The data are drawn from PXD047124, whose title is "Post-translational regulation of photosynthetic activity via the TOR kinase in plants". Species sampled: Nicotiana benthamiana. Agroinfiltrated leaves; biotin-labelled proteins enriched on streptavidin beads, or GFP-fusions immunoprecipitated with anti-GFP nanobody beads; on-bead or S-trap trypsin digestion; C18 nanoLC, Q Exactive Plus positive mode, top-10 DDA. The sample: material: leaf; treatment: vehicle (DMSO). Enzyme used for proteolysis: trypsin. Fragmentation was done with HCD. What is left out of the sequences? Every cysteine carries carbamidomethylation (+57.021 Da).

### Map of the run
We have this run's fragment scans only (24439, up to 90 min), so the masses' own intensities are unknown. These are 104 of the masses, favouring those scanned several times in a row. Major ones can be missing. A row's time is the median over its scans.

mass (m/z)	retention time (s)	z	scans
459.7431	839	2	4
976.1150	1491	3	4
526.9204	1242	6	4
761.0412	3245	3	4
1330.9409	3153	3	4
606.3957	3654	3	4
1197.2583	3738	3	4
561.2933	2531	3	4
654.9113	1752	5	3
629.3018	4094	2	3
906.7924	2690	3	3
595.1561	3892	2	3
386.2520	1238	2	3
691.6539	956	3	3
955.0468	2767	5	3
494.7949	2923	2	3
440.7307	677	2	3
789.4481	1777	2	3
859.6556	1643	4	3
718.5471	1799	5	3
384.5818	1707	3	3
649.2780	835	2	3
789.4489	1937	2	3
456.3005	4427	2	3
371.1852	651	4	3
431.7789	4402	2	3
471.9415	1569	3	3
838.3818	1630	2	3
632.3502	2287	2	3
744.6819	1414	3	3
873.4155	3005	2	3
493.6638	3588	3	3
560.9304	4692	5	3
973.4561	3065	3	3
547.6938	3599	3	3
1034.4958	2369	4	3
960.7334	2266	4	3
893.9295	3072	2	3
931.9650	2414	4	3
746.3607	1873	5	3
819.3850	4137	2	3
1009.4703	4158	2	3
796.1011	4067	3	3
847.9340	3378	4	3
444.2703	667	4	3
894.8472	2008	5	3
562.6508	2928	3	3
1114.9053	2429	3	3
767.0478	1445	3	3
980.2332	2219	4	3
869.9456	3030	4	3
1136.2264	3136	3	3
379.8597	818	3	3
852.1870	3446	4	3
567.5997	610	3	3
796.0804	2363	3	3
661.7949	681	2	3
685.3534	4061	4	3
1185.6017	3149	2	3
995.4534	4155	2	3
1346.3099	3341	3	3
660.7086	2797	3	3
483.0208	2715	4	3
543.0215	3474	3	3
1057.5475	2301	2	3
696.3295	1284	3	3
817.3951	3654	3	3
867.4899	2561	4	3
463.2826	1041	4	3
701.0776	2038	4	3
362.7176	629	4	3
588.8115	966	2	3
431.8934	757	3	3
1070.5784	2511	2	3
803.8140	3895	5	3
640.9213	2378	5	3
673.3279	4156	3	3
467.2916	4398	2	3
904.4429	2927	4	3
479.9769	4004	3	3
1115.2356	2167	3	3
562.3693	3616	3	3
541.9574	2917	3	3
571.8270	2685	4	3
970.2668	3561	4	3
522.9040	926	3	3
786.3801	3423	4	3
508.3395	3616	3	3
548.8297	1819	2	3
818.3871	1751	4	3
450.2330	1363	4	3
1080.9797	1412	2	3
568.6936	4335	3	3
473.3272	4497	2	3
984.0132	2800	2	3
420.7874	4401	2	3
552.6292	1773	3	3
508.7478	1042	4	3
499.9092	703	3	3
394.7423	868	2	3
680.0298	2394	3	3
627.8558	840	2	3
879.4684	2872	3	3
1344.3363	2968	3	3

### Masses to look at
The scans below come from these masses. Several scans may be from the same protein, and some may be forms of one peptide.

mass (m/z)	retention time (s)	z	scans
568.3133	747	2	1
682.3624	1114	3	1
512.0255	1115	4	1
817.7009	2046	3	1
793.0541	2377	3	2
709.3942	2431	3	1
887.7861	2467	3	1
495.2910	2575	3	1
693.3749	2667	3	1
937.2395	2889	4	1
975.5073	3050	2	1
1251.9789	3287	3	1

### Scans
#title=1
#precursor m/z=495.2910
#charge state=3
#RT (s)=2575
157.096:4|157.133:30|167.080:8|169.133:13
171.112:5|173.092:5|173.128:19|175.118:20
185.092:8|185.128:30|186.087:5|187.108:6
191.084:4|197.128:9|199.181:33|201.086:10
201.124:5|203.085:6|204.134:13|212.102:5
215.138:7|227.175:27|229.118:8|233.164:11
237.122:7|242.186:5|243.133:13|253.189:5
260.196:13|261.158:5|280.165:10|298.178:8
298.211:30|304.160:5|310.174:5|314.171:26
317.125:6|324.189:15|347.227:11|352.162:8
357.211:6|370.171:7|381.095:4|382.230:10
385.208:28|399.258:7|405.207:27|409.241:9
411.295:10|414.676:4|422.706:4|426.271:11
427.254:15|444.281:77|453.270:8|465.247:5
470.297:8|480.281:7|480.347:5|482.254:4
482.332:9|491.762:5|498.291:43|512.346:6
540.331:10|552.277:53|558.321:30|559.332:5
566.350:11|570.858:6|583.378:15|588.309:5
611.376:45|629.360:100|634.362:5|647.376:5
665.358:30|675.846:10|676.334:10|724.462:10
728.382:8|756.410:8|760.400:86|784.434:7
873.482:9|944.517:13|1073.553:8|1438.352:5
Peak identities: 157.10 -> int. PS-28 | 157.13 -> int. LA-28 | 167.08 -> int. PS-18 | 173.09 -> int. EA-28 | 173.13 -> int. SI-28 | 185.09 -> int. PS | 185.13 -> int. LA | 186.09 -> int. AN | 199.18 -> a2 | 201.09 -> int. EA | 201.12 -> int. SI | 203.09 -> int. MA | 212.10 -> int. NP | 215.14 -> int. LE-28 | 227.18 -> b2 | 242.19 -> y2-18 | 243.13 -> int. LE | 260.20 -> y2 | 298.21 -> b3 | 314.17 -> int. ALE | 317.13 -> int. MAN | 347.23 -> y3 | 370.17 -> int. ANPS | 385.21 -> int. ALEA | 411.30 -> b4 | 426.27 -> y4-18 | 427.25 -> y4-17 | 444.28 -> y4 | 512.35 -> a5 | 540.33 -> b5 | 558.32 -> y5 | 583.38 -> a6 | 611.38 -> b6 | 629.36 -> y6 | 724.46 -> b7 | 760.40 -> y7 | 873.48 -> y8 | 944.52 -> y9 | 1073.55 -> y10
Putative IDs:
  LLALEALMANPSIK, probability 0.99
Source protein: Elongation factor TuA, chloroplastic (TUFA, Q40450, Nicotiana sylvestris) (or a close relative)

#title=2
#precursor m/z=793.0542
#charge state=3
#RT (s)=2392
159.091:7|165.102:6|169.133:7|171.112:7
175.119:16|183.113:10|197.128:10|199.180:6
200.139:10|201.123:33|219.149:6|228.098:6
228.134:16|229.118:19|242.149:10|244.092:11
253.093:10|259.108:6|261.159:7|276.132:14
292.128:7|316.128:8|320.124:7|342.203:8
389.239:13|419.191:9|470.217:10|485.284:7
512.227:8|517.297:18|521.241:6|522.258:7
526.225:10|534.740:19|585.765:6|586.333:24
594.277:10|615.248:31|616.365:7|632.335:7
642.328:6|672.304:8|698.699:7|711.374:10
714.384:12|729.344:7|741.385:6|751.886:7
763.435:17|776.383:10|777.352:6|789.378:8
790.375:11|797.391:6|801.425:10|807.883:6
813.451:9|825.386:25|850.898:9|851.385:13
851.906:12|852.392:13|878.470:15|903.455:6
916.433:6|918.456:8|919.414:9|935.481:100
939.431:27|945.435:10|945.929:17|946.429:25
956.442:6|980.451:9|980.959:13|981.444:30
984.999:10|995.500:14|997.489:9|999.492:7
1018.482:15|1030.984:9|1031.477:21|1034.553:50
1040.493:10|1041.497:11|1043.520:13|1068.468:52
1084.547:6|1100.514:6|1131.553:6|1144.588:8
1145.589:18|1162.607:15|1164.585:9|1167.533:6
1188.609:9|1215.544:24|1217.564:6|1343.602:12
Peak identities: 292.13 -> b2 | 320.12 -> int. GDF | 389.24 -> y3 | 419.19 -> int. VGDF | 470.22 -> b8(2+) | 517.30 -> y4 | 526.23 -> b9-17(2+) | 534.74 -> b9(2+) | 615.25 -> b5 | 616.37 -> y5 | 672.30 -> b11(2+) | 763.44 -> y6 | 797.39 -> a7 | 825.39 -> b7 | 878.47 -> y7 | 918.46 -> y8-17 | 935.48 -> y8 | 939.43 -> b8 | 999.49 -> y17-17(2+) | 1034.55 -> y9 | 1043.52 -> y18(2+) | 1068.47 -> b9 | 1144.59 -> y10-18 | 1145.59 -> y10-17 | 1162.61 -> y10 | 1215.54 -> b10 | 1343.60 -> b11
Putative IDs:
  YQAHDPLNQ[Deamidated]FQVGDFVQLEK, probability 0.98
Source protein: Small ribosomal subunit protein uS17c (LOC107815349, A0A1S4C661, Nicotiana tabacum)

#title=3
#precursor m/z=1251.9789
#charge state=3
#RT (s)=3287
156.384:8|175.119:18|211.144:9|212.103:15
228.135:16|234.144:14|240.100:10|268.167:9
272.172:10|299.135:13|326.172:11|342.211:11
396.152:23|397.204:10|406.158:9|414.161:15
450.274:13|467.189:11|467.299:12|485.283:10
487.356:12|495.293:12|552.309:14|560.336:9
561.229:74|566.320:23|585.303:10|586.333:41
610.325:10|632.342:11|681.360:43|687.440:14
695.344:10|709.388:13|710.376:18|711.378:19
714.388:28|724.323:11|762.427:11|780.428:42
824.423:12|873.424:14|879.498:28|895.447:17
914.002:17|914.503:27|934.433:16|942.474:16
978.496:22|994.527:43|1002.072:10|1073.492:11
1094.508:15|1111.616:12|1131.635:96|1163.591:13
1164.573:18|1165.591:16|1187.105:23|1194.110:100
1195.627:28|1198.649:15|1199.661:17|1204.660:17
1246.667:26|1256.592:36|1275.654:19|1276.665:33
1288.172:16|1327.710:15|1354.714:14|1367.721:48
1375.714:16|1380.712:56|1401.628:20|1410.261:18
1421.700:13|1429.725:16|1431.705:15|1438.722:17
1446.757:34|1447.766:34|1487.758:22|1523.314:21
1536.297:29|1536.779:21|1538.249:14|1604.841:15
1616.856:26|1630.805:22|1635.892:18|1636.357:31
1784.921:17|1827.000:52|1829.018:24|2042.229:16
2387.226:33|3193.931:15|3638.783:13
Peak identities: 212.10 -> int. GGP | 228.14 -> b3 | 268.17 -> int. GPL | 299.14 -> int. PGGS | 326.17 -> int. DPL | 467.30 -> a6 | 487.36 -> y4 | 495.29 -> b6 | 552.31 -> b7 | 561.23 -> int. PGGSFD | 566.32 -> y10(2+) | 585.30 -> int. PLYPGG | 681.36 -> b8 | 687.44 -> y6 | 762.43 -> b9-18 | 780.43 -> b9 | 879.50 -> b10 | 914.00 -> y17(2+) | 914.50 -> y17(2+) M+1 | 994.53 -> b11 | 1131.64 -> y10 | 1194.11 -> y23(2+) | 1204.66 -> b13 | 1246.67 -> y11 | 1275.65 -> y24(2+) | 1367.72 -> b14 | 1375.71 -> y12 | 1380.71 -> y26(2+) | 1429.73 -> y13-17 | 1446.76 -> y13 | 1447.77 -> y13 M+1 | 1487.76 -> y28(2+) | 1616.86 -> y15 | 1827.00 -> y17 | 2387.23 -> y23
Putative IDs:
  VAGGPLGEVVDPLYPGGSFDPLGLAEDPEAFAELKVK, probability 0.90
Source protein: Chlorophyll a-b binding protein 21, chloroplastic (CAB21, P27493, Nicotiana tabacum) (or a close relative)

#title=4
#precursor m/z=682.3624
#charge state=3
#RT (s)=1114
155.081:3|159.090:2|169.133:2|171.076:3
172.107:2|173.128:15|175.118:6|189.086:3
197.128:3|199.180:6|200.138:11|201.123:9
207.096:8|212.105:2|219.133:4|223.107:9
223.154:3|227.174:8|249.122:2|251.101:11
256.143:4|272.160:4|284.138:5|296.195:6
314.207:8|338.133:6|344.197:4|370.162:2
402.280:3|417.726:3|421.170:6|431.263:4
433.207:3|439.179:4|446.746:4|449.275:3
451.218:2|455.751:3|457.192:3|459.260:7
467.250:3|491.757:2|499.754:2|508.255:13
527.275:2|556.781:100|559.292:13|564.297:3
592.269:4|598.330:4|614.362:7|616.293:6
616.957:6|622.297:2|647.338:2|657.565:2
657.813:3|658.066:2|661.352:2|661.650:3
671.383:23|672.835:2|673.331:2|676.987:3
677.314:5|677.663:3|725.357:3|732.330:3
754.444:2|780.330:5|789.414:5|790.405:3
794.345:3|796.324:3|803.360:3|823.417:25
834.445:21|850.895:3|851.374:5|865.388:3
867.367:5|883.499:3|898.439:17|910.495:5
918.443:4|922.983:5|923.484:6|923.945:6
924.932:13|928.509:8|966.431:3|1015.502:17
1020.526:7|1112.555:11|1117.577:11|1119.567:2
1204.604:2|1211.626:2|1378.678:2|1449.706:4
Peak identities: 159.09 -> imm. W | 173.13 -> a2 | 201.12 -> b2 | 272.16 -> b3 | 402.28 -> y3 | 417.73 -> y7(2+) | 455.75 -> b10-18(2+) | 559.29 -> y9(2+) | 614.36 -> y5 | 671.38 -> y6 | 725.36 -> y13(2+) | 754.44 -> b8 | 823.42 -> y15(2+) | 834.45 -> y7 | 910.50 -> b10-18 | 922.98 -> y17(2+) | 923.48 -> y17(2+) M+1 | 928.51 -> b10 | 1020.53 -> y8 | 1117.58 -> y9 | 1204.60 -> y10 | 1378.68 -> y12 | 1449.71 -> y13
Putative IDs:
  TVAKPVASSSPWYGPDRVK, probability 0.99
Source protein: Chlorophyll a-b binding protein 21, chloroplastic (CAB21, P27493, Nicotiana tabacum)

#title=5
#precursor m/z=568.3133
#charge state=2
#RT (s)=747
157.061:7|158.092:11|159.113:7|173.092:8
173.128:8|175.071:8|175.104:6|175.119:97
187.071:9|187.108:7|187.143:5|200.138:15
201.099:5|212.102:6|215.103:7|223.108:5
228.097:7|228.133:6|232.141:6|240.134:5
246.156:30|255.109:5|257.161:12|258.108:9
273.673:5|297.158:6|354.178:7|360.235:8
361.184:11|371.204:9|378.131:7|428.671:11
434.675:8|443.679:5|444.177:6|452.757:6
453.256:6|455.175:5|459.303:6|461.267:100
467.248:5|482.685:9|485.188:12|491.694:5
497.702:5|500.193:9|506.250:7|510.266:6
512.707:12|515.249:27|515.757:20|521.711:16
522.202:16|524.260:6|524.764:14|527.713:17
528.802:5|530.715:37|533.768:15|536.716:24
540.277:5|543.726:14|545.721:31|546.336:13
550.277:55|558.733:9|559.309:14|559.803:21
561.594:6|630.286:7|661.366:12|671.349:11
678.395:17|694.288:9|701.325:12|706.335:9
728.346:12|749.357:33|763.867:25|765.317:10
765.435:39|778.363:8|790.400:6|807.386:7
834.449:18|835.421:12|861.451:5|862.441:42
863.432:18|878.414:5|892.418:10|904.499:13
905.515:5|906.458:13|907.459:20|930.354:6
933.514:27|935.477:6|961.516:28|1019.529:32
Peak identities: 158.09 -> y1-17 | 175.12 -> y1 | 187.11 -> a2 | 215.10 -> b2 | 257.16 -> y2-17 | 354.18 -> b3-17 | 371.20 -> b3 | 452.76 -> y8-17(2+) | 453.26 -> y8-17(2+) M+1 | 461.27 -> y8(2+) | 510.27 -> y9-17(2+) | 559.31 -> parent-18(2+) | 559.80 -> parent-17(2+) | 661.37 -> y6-17 | 678.40 -> y6 | 749.36 -> b7 | 834.45 -> a8 | 862.44 -> b8 | 904.50 -> y8-17 | 933.51 -> a9 | 961.52 -> b9 | 1019.53 -> y9-17
Putative IDs:
  VDRSGAYIVR, probability 0.99
Source protein: S-adenosylmethionine synthase 1 (SAMS1, Q9M7K8, Nicotiana tabacum) (or a close relative)

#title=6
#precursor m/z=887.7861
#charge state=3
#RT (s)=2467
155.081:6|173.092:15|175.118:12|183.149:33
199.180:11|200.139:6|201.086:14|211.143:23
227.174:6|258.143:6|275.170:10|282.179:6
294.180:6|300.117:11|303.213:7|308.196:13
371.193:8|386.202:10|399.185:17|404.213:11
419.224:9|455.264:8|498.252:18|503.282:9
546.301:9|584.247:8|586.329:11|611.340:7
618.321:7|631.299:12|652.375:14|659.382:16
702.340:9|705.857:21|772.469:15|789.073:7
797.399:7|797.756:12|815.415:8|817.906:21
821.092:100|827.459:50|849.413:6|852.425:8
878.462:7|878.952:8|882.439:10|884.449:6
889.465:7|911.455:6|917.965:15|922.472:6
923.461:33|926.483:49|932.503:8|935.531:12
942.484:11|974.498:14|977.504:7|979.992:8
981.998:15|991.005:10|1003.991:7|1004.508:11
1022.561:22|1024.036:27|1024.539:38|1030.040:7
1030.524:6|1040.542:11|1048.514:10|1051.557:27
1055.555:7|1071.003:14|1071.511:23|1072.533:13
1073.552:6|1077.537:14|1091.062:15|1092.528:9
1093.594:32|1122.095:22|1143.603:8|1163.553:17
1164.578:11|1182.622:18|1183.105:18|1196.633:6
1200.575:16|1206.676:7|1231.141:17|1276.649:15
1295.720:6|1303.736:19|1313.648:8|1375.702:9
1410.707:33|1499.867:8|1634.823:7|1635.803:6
Peak identities: 173.09 -> a2 | 201.09 -> b2 | 258.14 -> y2-17 | 275.17 -> y2 | 308.20 -> int. PPI | 386.20 -> y3-18 | 404.21 -> y3 | 455.26 -> int. PPIF | 503.28 -> y4 | 705.86 -> y12(2+) | 821.09 -> y21(3+) | 827.46 -> y7 | 878.95 -> y15(2+) | 922.47 -> y16(2+) | 942.48 -> y8 | 1003.99 -> y17(2+) | 1077.54 -> y18(2+) | 1200.58 -> y10 | 1231.14 -> y21(2+) | 1313.65 -> y11 | 1410.71 -> y12
Putative IDs:
  AEPPIFYSFAKPLEEDPNLVEQK, probability 0.99
Source protein: LOW QUALITY PROTEIN: uncharacterized protein LOC104234942 (LOC104234942, A0A1U7XIW6, Nicotiana sylvestris)

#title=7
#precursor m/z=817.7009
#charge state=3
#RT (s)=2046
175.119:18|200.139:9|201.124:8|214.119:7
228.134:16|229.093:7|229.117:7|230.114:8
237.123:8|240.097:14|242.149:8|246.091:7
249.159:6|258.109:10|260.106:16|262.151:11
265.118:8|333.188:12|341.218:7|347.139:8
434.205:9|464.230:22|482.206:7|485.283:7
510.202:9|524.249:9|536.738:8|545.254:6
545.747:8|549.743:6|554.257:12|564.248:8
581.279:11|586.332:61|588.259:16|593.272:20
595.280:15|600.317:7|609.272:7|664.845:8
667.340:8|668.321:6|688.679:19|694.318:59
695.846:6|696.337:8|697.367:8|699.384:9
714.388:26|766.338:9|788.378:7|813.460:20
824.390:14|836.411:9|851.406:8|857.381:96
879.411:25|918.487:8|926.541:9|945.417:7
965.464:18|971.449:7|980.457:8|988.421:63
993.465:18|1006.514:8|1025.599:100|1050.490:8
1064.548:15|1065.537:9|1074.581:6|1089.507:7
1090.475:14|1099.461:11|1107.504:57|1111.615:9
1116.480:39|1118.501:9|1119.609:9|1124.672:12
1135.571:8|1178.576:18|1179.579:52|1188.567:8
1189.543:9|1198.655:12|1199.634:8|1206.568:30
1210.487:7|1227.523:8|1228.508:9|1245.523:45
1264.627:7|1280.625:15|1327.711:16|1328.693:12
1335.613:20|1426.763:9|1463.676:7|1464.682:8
Peak identities: 175.12 -> y1 | 200.14 -> int. LN-28 | 201.12 -> int. VE-28 | 214.12 -> int. GGV | 228.13 -> int. LN | 229.09 -> int. NGG | 229.12 -> int. VE | 230.11 -> int. EQ-28 | 240.10 -> int. EQ-18 | 258.11 -> int. EQ | 260.11 -> int. QM | 262.15 -> y2 | 265.12 -> a2 | 333.19 -> y3 | 464.23 -> y4 | 545.25 -> b10-18(2+) | 545.75 -> b10-17(2+) | 549.74 -> y9-18(2+) | 554.26 -> b10(2+) | 564.25 -> b4 | 593.27 -> y5 | 595.28 -> b11-17(2+) | 694.32 -> y6 | 766.34 -> b6 | 857.38 -> y7 | 879.41 -> b7 | 965.46 -> a8 | 988.42 -> y8 | 993.47 -> b8 | 1050.49 -> b9 | 1089.51 -> b10-18 | 1090.48 -> b10-17 | 1099.46 -> y9-17 | 1107.50 -> b10 | 1116.48 -> y9 | 1178.58 -> a11 | 1188.57 -> b11-18 | 1189.54 -> b11-17 | 1206.57 -> b11 | 1227.52 -> y10-18 | 1228.51 -> y10-17 | 1245.52 -> y10 | 1335.61 -> b12 | 1463.68 -> b13 | 1464.68 -> b13 M+1
Putative IDs:
  EYRDTTLNGGVEQMYTEMASR, probability 0.99
Source protein: 60S ribosomal protein L18a (LOC104231236, A0A1U7WRD6, Nicotiana sylvestris)

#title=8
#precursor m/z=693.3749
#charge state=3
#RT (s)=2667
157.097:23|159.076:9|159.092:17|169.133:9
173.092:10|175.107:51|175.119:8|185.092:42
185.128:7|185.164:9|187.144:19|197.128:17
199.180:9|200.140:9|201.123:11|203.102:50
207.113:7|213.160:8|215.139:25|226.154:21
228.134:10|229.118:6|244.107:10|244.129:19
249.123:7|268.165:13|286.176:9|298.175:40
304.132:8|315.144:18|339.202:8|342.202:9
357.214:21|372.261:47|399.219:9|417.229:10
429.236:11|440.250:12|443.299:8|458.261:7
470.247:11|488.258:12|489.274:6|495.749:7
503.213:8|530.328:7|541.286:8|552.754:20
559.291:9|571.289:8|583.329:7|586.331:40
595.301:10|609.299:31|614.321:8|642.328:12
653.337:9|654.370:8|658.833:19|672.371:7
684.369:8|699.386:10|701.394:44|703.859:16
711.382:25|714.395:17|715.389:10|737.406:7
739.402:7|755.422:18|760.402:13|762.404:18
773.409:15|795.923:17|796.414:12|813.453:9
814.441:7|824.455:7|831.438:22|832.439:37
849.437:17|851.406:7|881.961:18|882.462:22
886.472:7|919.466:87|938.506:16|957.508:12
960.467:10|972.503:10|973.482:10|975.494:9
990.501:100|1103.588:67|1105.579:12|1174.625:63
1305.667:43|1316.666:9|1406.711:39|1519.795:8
Peak identities: 159.08 -> int. AS | 173.09 -> int. TA | 175.11 -> a2 | 185.09 -> b2-18 | 185.13 -> int. AL | 187.14 -> int. TL-28 | 197.13 -> int. TL-18 | 203.10 -> b2 | 215.14 -> int. TL | 226.15 -> int. PK | 244.13 -> int. TAA | 268.17 -> int. LTA-18 | 286.18 -> int. LTA | 298.18 -> b3-18 | 304.13 -> int. TMA | 357.21 -> int. LTAA | 372.26 -> y3 | 399.22 -> b4-18 | 443.30 -> y4 | 530.33 -> y5 | 653.34 -> y13(2+) | 684.37 -> y7-17 | 701.39 -> y7 | 703.86 -> y14(2+) | 755.42 -> b8-18 | 760.40 -> y15(2+) | 795.92 -> y16(2+) | 831.44 -> y17(2+) | 832.44 -> y8 | 881.96 -> y18(2+) | 882.46 -> y18(2+) M+1 | 886.47 -> b9-18 | 919.47 -> y9 | 938.51 -> y19(2+) | 957.51 -> b10-18 | 973.48 -> y10-17 | 990.50 -> y10 | 1103.59 -> y11 | 1174.63 -> y12 | 1305.67 -> y13 | 1406.71 -> y14 | 1519.80 -> y15
Putative IDs:
  TTLTAALTMALASMGNSAPKK, probability 0.90
Source protein: Elongation factor TuA, chloroplastic (TUFA, Q40450, Nicotiana sylvestris) (or a close relative)

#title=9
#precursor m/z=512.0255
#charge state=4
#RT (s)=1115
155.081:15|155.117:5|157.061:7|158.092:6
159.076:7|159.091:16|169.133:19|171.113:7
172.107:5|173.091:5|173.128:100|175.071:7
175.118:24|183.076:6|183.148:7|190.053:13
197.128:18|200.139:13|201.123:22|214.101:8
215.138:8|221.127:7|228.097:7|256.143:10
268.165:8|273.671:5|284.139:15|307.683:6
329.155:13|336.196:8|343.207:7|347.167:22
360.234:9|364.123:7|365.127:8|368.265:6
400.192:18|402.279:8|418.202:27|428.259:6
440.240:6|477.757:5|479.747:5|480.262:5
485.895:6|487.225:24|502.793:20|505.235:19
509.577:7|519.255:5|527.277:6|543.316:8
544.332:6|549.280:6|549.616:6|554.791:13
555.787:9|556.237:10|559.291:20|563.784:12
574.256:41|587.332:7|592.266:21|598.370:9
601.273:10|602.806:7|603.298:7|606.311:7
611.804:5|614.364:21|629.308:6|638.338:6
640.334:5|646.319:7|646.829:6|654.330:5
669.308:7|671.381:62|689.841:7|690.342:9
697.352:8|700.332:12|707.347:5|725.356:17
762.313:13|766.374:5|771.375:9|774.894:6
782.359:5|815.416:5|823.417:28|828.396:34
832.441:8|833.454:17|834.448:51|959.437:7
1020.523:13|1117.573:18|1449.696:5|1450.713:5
The same neutral mass as scan 4, at another charge and at about the same time. Recurring here: that scan's y6, y7, y8, y9, y9(2+), y13, y13(2+) and y15(2+).
Peak identities: 159.09 -> imm. W | 173.13 -> a2 | 201.12 -> b2 | 268.17 -> int. PVA | 307.68 -> y5(2+) | 336.20 -> y6(2+) | 402.28 -> y3 | 549.28 -> y15(3+) | 549.62 -> y15(3+) M+1 | 559.29 -> y9(2+) | 601.27 -> int. PWYGP | 602.81 -> y10(2+) | 614.36 -> y5 | 646.32 -> y11(2+) | 671.38 -> y6 | 689.84 -> y12(2+) | 690.34 -> y12(2+) M+1 | 725.36 -> y13(2+) | 766.37 -> y14-17(2+) | 774.89 -> y14(2+) | 823.42 -> y15(2+) | 834.45 -> y7 | 1020.52 -> y8 | 1117.57 -> y9 | 1449.70 -> y13
Putative IDs:
  TVAKPVASSSPWYGPDRVK, probability 0.99
Source protein: Chlorophyll a-b binding protein 21, chloroplastic (CAB21, P27493, Nicotiana tabacum)

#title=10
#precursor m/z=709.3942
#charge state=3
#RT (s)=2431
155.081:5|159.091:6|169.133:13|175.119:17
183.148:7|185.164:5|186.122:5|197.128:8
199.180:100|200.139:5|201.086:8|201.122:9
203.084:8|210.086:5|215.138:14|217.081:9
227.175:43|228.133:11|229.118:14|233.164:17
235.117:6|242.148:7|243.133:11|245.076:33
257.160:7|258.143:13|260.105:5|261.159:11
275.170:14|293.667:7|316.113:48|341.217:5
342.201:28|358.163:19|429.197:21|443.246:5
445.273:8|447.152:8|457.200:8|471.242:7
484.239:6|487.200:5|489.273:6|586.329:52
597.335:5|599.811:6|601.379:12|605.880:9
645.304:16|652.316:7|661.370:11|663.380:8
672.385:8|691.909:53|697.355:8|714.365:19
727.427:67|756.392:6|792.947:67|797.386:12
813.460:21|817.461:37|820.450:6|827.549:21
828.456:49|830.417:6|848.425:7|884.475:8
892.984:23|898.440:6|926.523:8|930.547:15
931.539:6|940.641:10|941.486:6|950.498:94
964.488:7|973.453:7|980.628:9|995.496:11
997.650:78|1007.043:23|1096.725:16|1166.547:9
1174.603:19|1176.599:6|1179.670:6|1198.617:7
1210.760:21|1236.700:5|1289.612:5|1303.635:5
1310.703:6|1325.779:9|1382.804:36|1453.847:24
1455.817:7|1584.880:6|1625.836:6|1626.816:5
Peak identities: 199.18 -> a2 | 201.09 -> int. EA | 201.12 -> int. LD-28 | 203.08 -> int. AM | 217.08 -> int. DE-28 | 227.18 -> b2 | 229.12 -> int. LD | 242.15 -> int. IQ | 245.08 -> int. DE | 257.16 -> y2-18 | 258.14 -> y2-17 | 260.11 -> int. MAG | 275.17 -> y2 | 316.11 -> int. DEA | 342.20 -> b3 | 429.20 -> int. LDEA | 443.25 -> a4 | 445.27 -> y4 | 447.15 -> int. DEAM | 471.24 -> b4 | 601.38 -> y5 | 605.88 -> y11(2+) | 691.91 -> y13(2+) | 727.43 -> y14(2+) | 792.95 -> y15(2+) | 827.55 -> y7 | 828.46 -> y16(2+) | 884.48 -> y17-17(2+) | 892.98 -> y17(2+) | 940.64 -> y8 | 941.49 -> y18-18(2+) | 950.50 -> y18(2+) | 980.63 -> y9-17 | 997.65 -> y9 | 1007.04 -> y19(2+) | 1096.73 -> y10 | 1210.76 -> y11 | 1325.78 -> y12 | 1382.80 -> y13 | 1453.85 -> y14 | 1584.88 -> y15
Putative IDs:
  ILDEAMAGDNVGLLLRGIQK, probability 0.99
Source protein: Elongation factor TuA, chloroplastic (TUFA, Q40450, Nicotiana sylvestris) (or a close relative)

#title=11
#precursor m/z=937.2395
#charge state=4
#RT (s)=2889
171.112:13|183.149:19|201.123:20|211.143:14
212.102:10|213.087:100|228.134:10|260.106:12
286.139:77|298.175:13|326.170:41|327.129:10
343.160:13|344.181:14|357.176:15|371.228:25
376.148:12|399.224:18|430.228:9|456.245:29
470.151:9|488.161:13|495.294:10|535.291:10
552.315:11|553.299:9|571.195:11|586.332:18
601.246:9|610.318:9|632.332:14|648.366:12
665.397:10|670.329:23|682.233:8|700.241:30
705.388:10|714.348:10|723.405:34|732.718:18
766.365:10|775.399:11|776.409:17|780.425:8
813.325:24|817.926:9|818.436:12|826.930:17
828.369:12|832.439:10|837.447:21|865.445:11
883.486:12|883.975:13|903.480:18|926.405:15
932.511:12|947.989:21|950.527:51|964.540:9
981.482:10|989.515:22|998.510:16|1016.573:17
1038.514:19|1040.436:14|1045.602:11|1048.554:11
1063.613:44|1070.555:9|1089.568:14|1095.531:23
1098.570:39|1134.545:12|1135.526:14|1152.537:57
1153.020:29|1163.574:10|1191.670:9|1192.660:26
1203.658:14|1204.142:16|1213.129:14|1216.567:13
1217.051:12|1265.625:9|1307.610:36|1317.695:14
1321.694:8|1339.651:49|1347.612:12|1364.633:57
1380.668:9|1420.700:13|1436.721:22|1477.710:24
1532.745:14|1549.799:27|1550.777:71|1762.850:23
Peak identities: 286.14 -> int. VEG | 298.18 -> int. VTP | 326.17 -> int. TLE-18 | 343.16 -> int. NDL | 344.18 -> int. TLE | 357.18 -> int. VEGA | 376.15 -> int. PYD | 399.22 -> b11(3+) | 632.33 -> b18(3+) | 670.33 -> y12(2+) | 732.72 -> b21(3+) | 766.37 -> y7 | 775.40 -> y14(2+) | 776.41 -> b15(2+) | 817.93 -> b16-18(2+) | 826.93 -> b16(2+) | 865.45 -> y8 | 883.49 -> b17(2+) | 947.99 -> b18(2+) | 981.48 -> y18-18(2+) | 989.52 -> b19-18(2+) | 998.51 -> b19(2+) | 1038.51 -> y19-17(2+) | 1089.57 -> b21-18(2+) | 1098.57 -> b21(2+) | 1203.66 -> b23(2+) | 1339.65 -> y12 | 1532.75 -> y14-17 | 1549.80 -> y14
Putative IDs:
  RQPVGPKPGFMVEGATLETVTPIPYDVVNDLKGGY as its M+1 isotope, probability 0.90
Source protein: 60S ribosomal protein L21-1-like (LOC104235115, A0A1U7XBS6, Nicotiana sylvestris)

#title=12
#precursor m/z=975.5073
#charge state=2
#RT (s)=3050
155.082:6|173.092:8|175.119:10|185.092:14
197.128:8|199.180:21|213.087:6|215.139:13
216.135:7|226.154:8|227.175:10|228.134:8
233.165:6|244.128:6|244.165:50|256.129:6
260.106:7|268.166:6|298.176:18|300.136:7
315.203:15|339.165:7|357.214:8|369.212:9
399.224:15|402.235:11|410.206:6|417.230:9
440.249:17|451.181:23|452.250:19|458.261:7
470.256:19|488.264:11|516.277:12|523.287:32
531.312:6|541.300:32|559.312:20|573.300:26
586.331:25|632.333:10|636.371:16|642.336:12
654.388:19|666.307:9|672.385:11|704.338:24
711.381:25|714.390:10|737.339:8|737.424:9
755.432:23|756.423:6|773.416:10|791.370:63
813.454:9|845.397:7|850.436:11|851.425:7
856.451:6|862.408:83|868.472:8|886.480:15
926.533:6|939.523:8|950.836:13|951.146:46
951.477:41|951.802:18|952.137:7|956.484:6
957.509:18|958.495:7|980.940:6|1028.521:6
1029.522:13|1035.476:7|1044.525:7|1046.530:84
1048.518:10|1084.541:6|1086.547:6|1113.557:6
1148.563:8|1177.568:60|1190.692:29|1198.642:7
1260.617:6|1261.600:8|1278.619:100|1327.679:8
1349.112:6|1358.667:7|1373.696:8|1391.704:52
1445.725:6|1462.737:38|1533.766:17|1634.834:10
Compared with scan 8, the neutral mass is about 128.10 Da lighter. Shifted by that mass: that scan's y3 to 244.17 (y2 here), y4 to 315.20 (y3 here), y5 to 402.24 (y4 here), y7 to 573.30 (y6 here), y8 to 704.34 (y7 here).
Peak identities: 155.08 -> int. TA-18 | 173.09 -> int. TA | 185.09 -> b2-18 | 197.13 -> int. TL-18 | 215.14 -> int. TL | 226.15 -> y2-18 | 244.13 -> int. TAA | 244.17 -> y2 | 256.13 -> int. SAP | 298.18 -> b3-18 | 315.20 -> y3 | 357.21 -> int. LTAA | 399.22 -> b4-18 | 402.24 -> y4 | 417.23 -> b4 | 470.26 -> b5-18 | 516.28 -> y5 | 531.31 -> a6 | 541.30 -> b6-18 | 559.31 -> b6 | 573.30 -> y6 | 654.39 -> b7-18 | 672.39 -> b7 | 704.34 -> y7 | 755.43 -> b8-18 | 791.37 -> y8 | 862.41 -> y9 | 957.51 -> b10-18 | 1028.52 -> y11-18 | 1046.53 -> y11 | 1177.57 -> y12 | 1260.62 -> y13-18 | 1261.60 -> y13-17 | 1278.62 -> y13 | 1373.70 -> y14-18 | 1391.70 -> y14 | 1445.73 -> y15-17 | 1462.74 -> y15 | 1533.77 -> y16 | 1634.83 -> y17
Putative IDs:
  TTLTAALTMALASMGNSAPK, probability 0.99
Source protein: Elongation factor TuA, chloroplastic (TUFA, Q40450, Nicotiana sylvestris) (or a close relative)

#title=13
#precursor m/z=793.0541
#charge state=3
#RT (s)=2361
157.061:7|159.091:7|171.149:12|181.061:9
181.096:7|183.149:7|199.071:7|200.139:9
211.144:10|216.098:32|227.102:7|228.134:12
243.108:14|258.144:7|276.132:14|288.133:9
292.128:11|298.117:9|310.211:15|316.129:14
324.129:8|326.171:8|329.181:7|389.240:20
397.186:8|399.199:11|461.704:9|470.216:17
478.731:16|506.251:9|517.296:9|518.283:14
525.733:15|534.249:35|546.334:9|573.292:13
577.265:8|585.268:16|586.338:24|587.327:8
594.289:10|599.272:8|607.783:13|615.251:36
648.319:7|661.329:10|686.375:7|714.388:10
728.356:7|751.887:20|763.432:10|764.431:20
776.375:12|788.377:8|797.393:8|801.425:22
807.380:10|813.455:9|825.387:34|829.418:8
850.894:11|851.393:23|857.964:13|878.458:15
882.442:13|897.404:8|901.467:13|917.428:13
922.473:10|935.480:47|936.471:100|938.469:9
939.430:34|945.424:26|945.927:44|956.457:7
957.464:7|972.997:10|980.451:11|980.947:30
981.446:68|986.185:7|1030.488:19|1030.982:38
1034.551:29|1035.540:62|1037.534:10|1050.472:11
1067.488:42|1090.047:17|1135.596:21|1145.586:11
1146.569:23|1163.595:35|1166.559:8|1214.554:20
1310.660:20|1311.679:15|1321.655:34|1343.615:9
The same precursor as scan 2. A modification may sit on another residue here, which would move the fragments between the two sites. Recurring here: scan 2's b8, b8(2+), y3, y4, y6, y7, y8 and y9.
Peak identities: 258.14 -> y2-18 | 292.13 -> b2 | 324.13 -> int. AHD | 326.17 -> int. DPL | 389.24 -> y3 | 461.70 -> b8-17(2+) | 470.22 -> b8(2+) | 517.30 -> y4 | 525.73 -> b9-17(2+) | 534.25 -> b9(2+) | 573.29 -> y10-18(2+) | 599.27 -> b10-17(2+) | 607.78 -> b10(2+) | 615.25 -> b5 | 763.43 -> y6 | 797.39 -> a7 | 807.38 -> b7-18 | 825.39 -> b7 | 878.46 -> y7 | 935.48 -> y8 | 939.43 -> b8 | 1034.55 -> y9 | 1050.47 -> b9-17 | 1067.49 -> b9 | 1145.59 -> y10-18 | 1146.57 -> y10-17 | 1163.60 -> y10 | 1214.55 -> b10 | 1310.66 -> y11
Putative IDs:
  YQAHDPLNQFQ[Deamidated]VGDFVQLEK, probability 0.95
Source protein: Small ribosomal subunit protein uS17c (LOC107815349, A0A1S4C661, Nicotiana tabacum)

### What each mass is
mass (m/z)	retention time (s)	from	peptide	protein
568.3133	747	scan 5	VDRSGAYIVR	SAMS1 (or a close relative)
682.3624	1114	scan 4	TVAKPVASSSPWYGPDRVK	CAB21
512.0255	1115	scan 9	TVAKPVASSSPWYGPDRVK	CAB21
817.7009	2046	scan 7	EYRDTTLNGGVEQMYTEMASR	60S ribosomal protein L18a (A0A1U7WRD6)
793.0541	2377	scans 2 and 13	YQAHDPLNQ[Deamidated]FQVGDFVQLEK	Small ribosomal subunit protein uS17c (A0A1S4C661)
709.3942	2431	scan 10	ILDEAMAGDNVGLLLRGIQK	TUFA (or a close relative)
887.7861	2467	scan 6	AEPPIFYSFAKPLEEDPNLVEQK	LOW QUALITY PROTEIN: uncharacterized protein LOC104234942 (A0A1U7XIW6)
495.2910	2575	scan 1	LLALEALMANPSIK	TUFA (or a close relative)
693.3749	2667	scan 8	TTLTAALTMALASMGNSAPKK	TUFA (or a close relative)
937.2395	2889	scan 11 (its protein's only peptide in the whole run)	RQPVGPKPGFMVEGATLETVTPIPYDVVNDLKGGY as its M+1 isotope	60S ribosomal protein L21-1-like (A0A1U7XBS6) (rests on one peptide)
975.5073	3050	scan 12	TTLTAALTMALASMGNSAPK	TUFA (or a close relative)
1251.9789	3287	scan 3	VAGGPLGEVVDPLYPGGSFDPLGLAEDPEAFAELKVK	CAB21 (or a close relative)

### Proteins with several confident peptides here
- Scans 1, 8, 10 and 12: 4 peptides of Elongation factor TuA, chloroplastic (TUFA, Q40450, Nicotiana sylvestris). These scans cover residues 95-115, 245-258 and 344-363 of its 478 residues. Each could also come from a close relative.
- Scans 3, 4 and 9: 2 peptides of Chlorophyll a-b binding protein 21, chloroplastic (CAB21, P27493, Nicotiana tabacum). These scans cover residues 38-56 and 176-212 of its 265 residues. 1 of the peptides could also come from a close relative.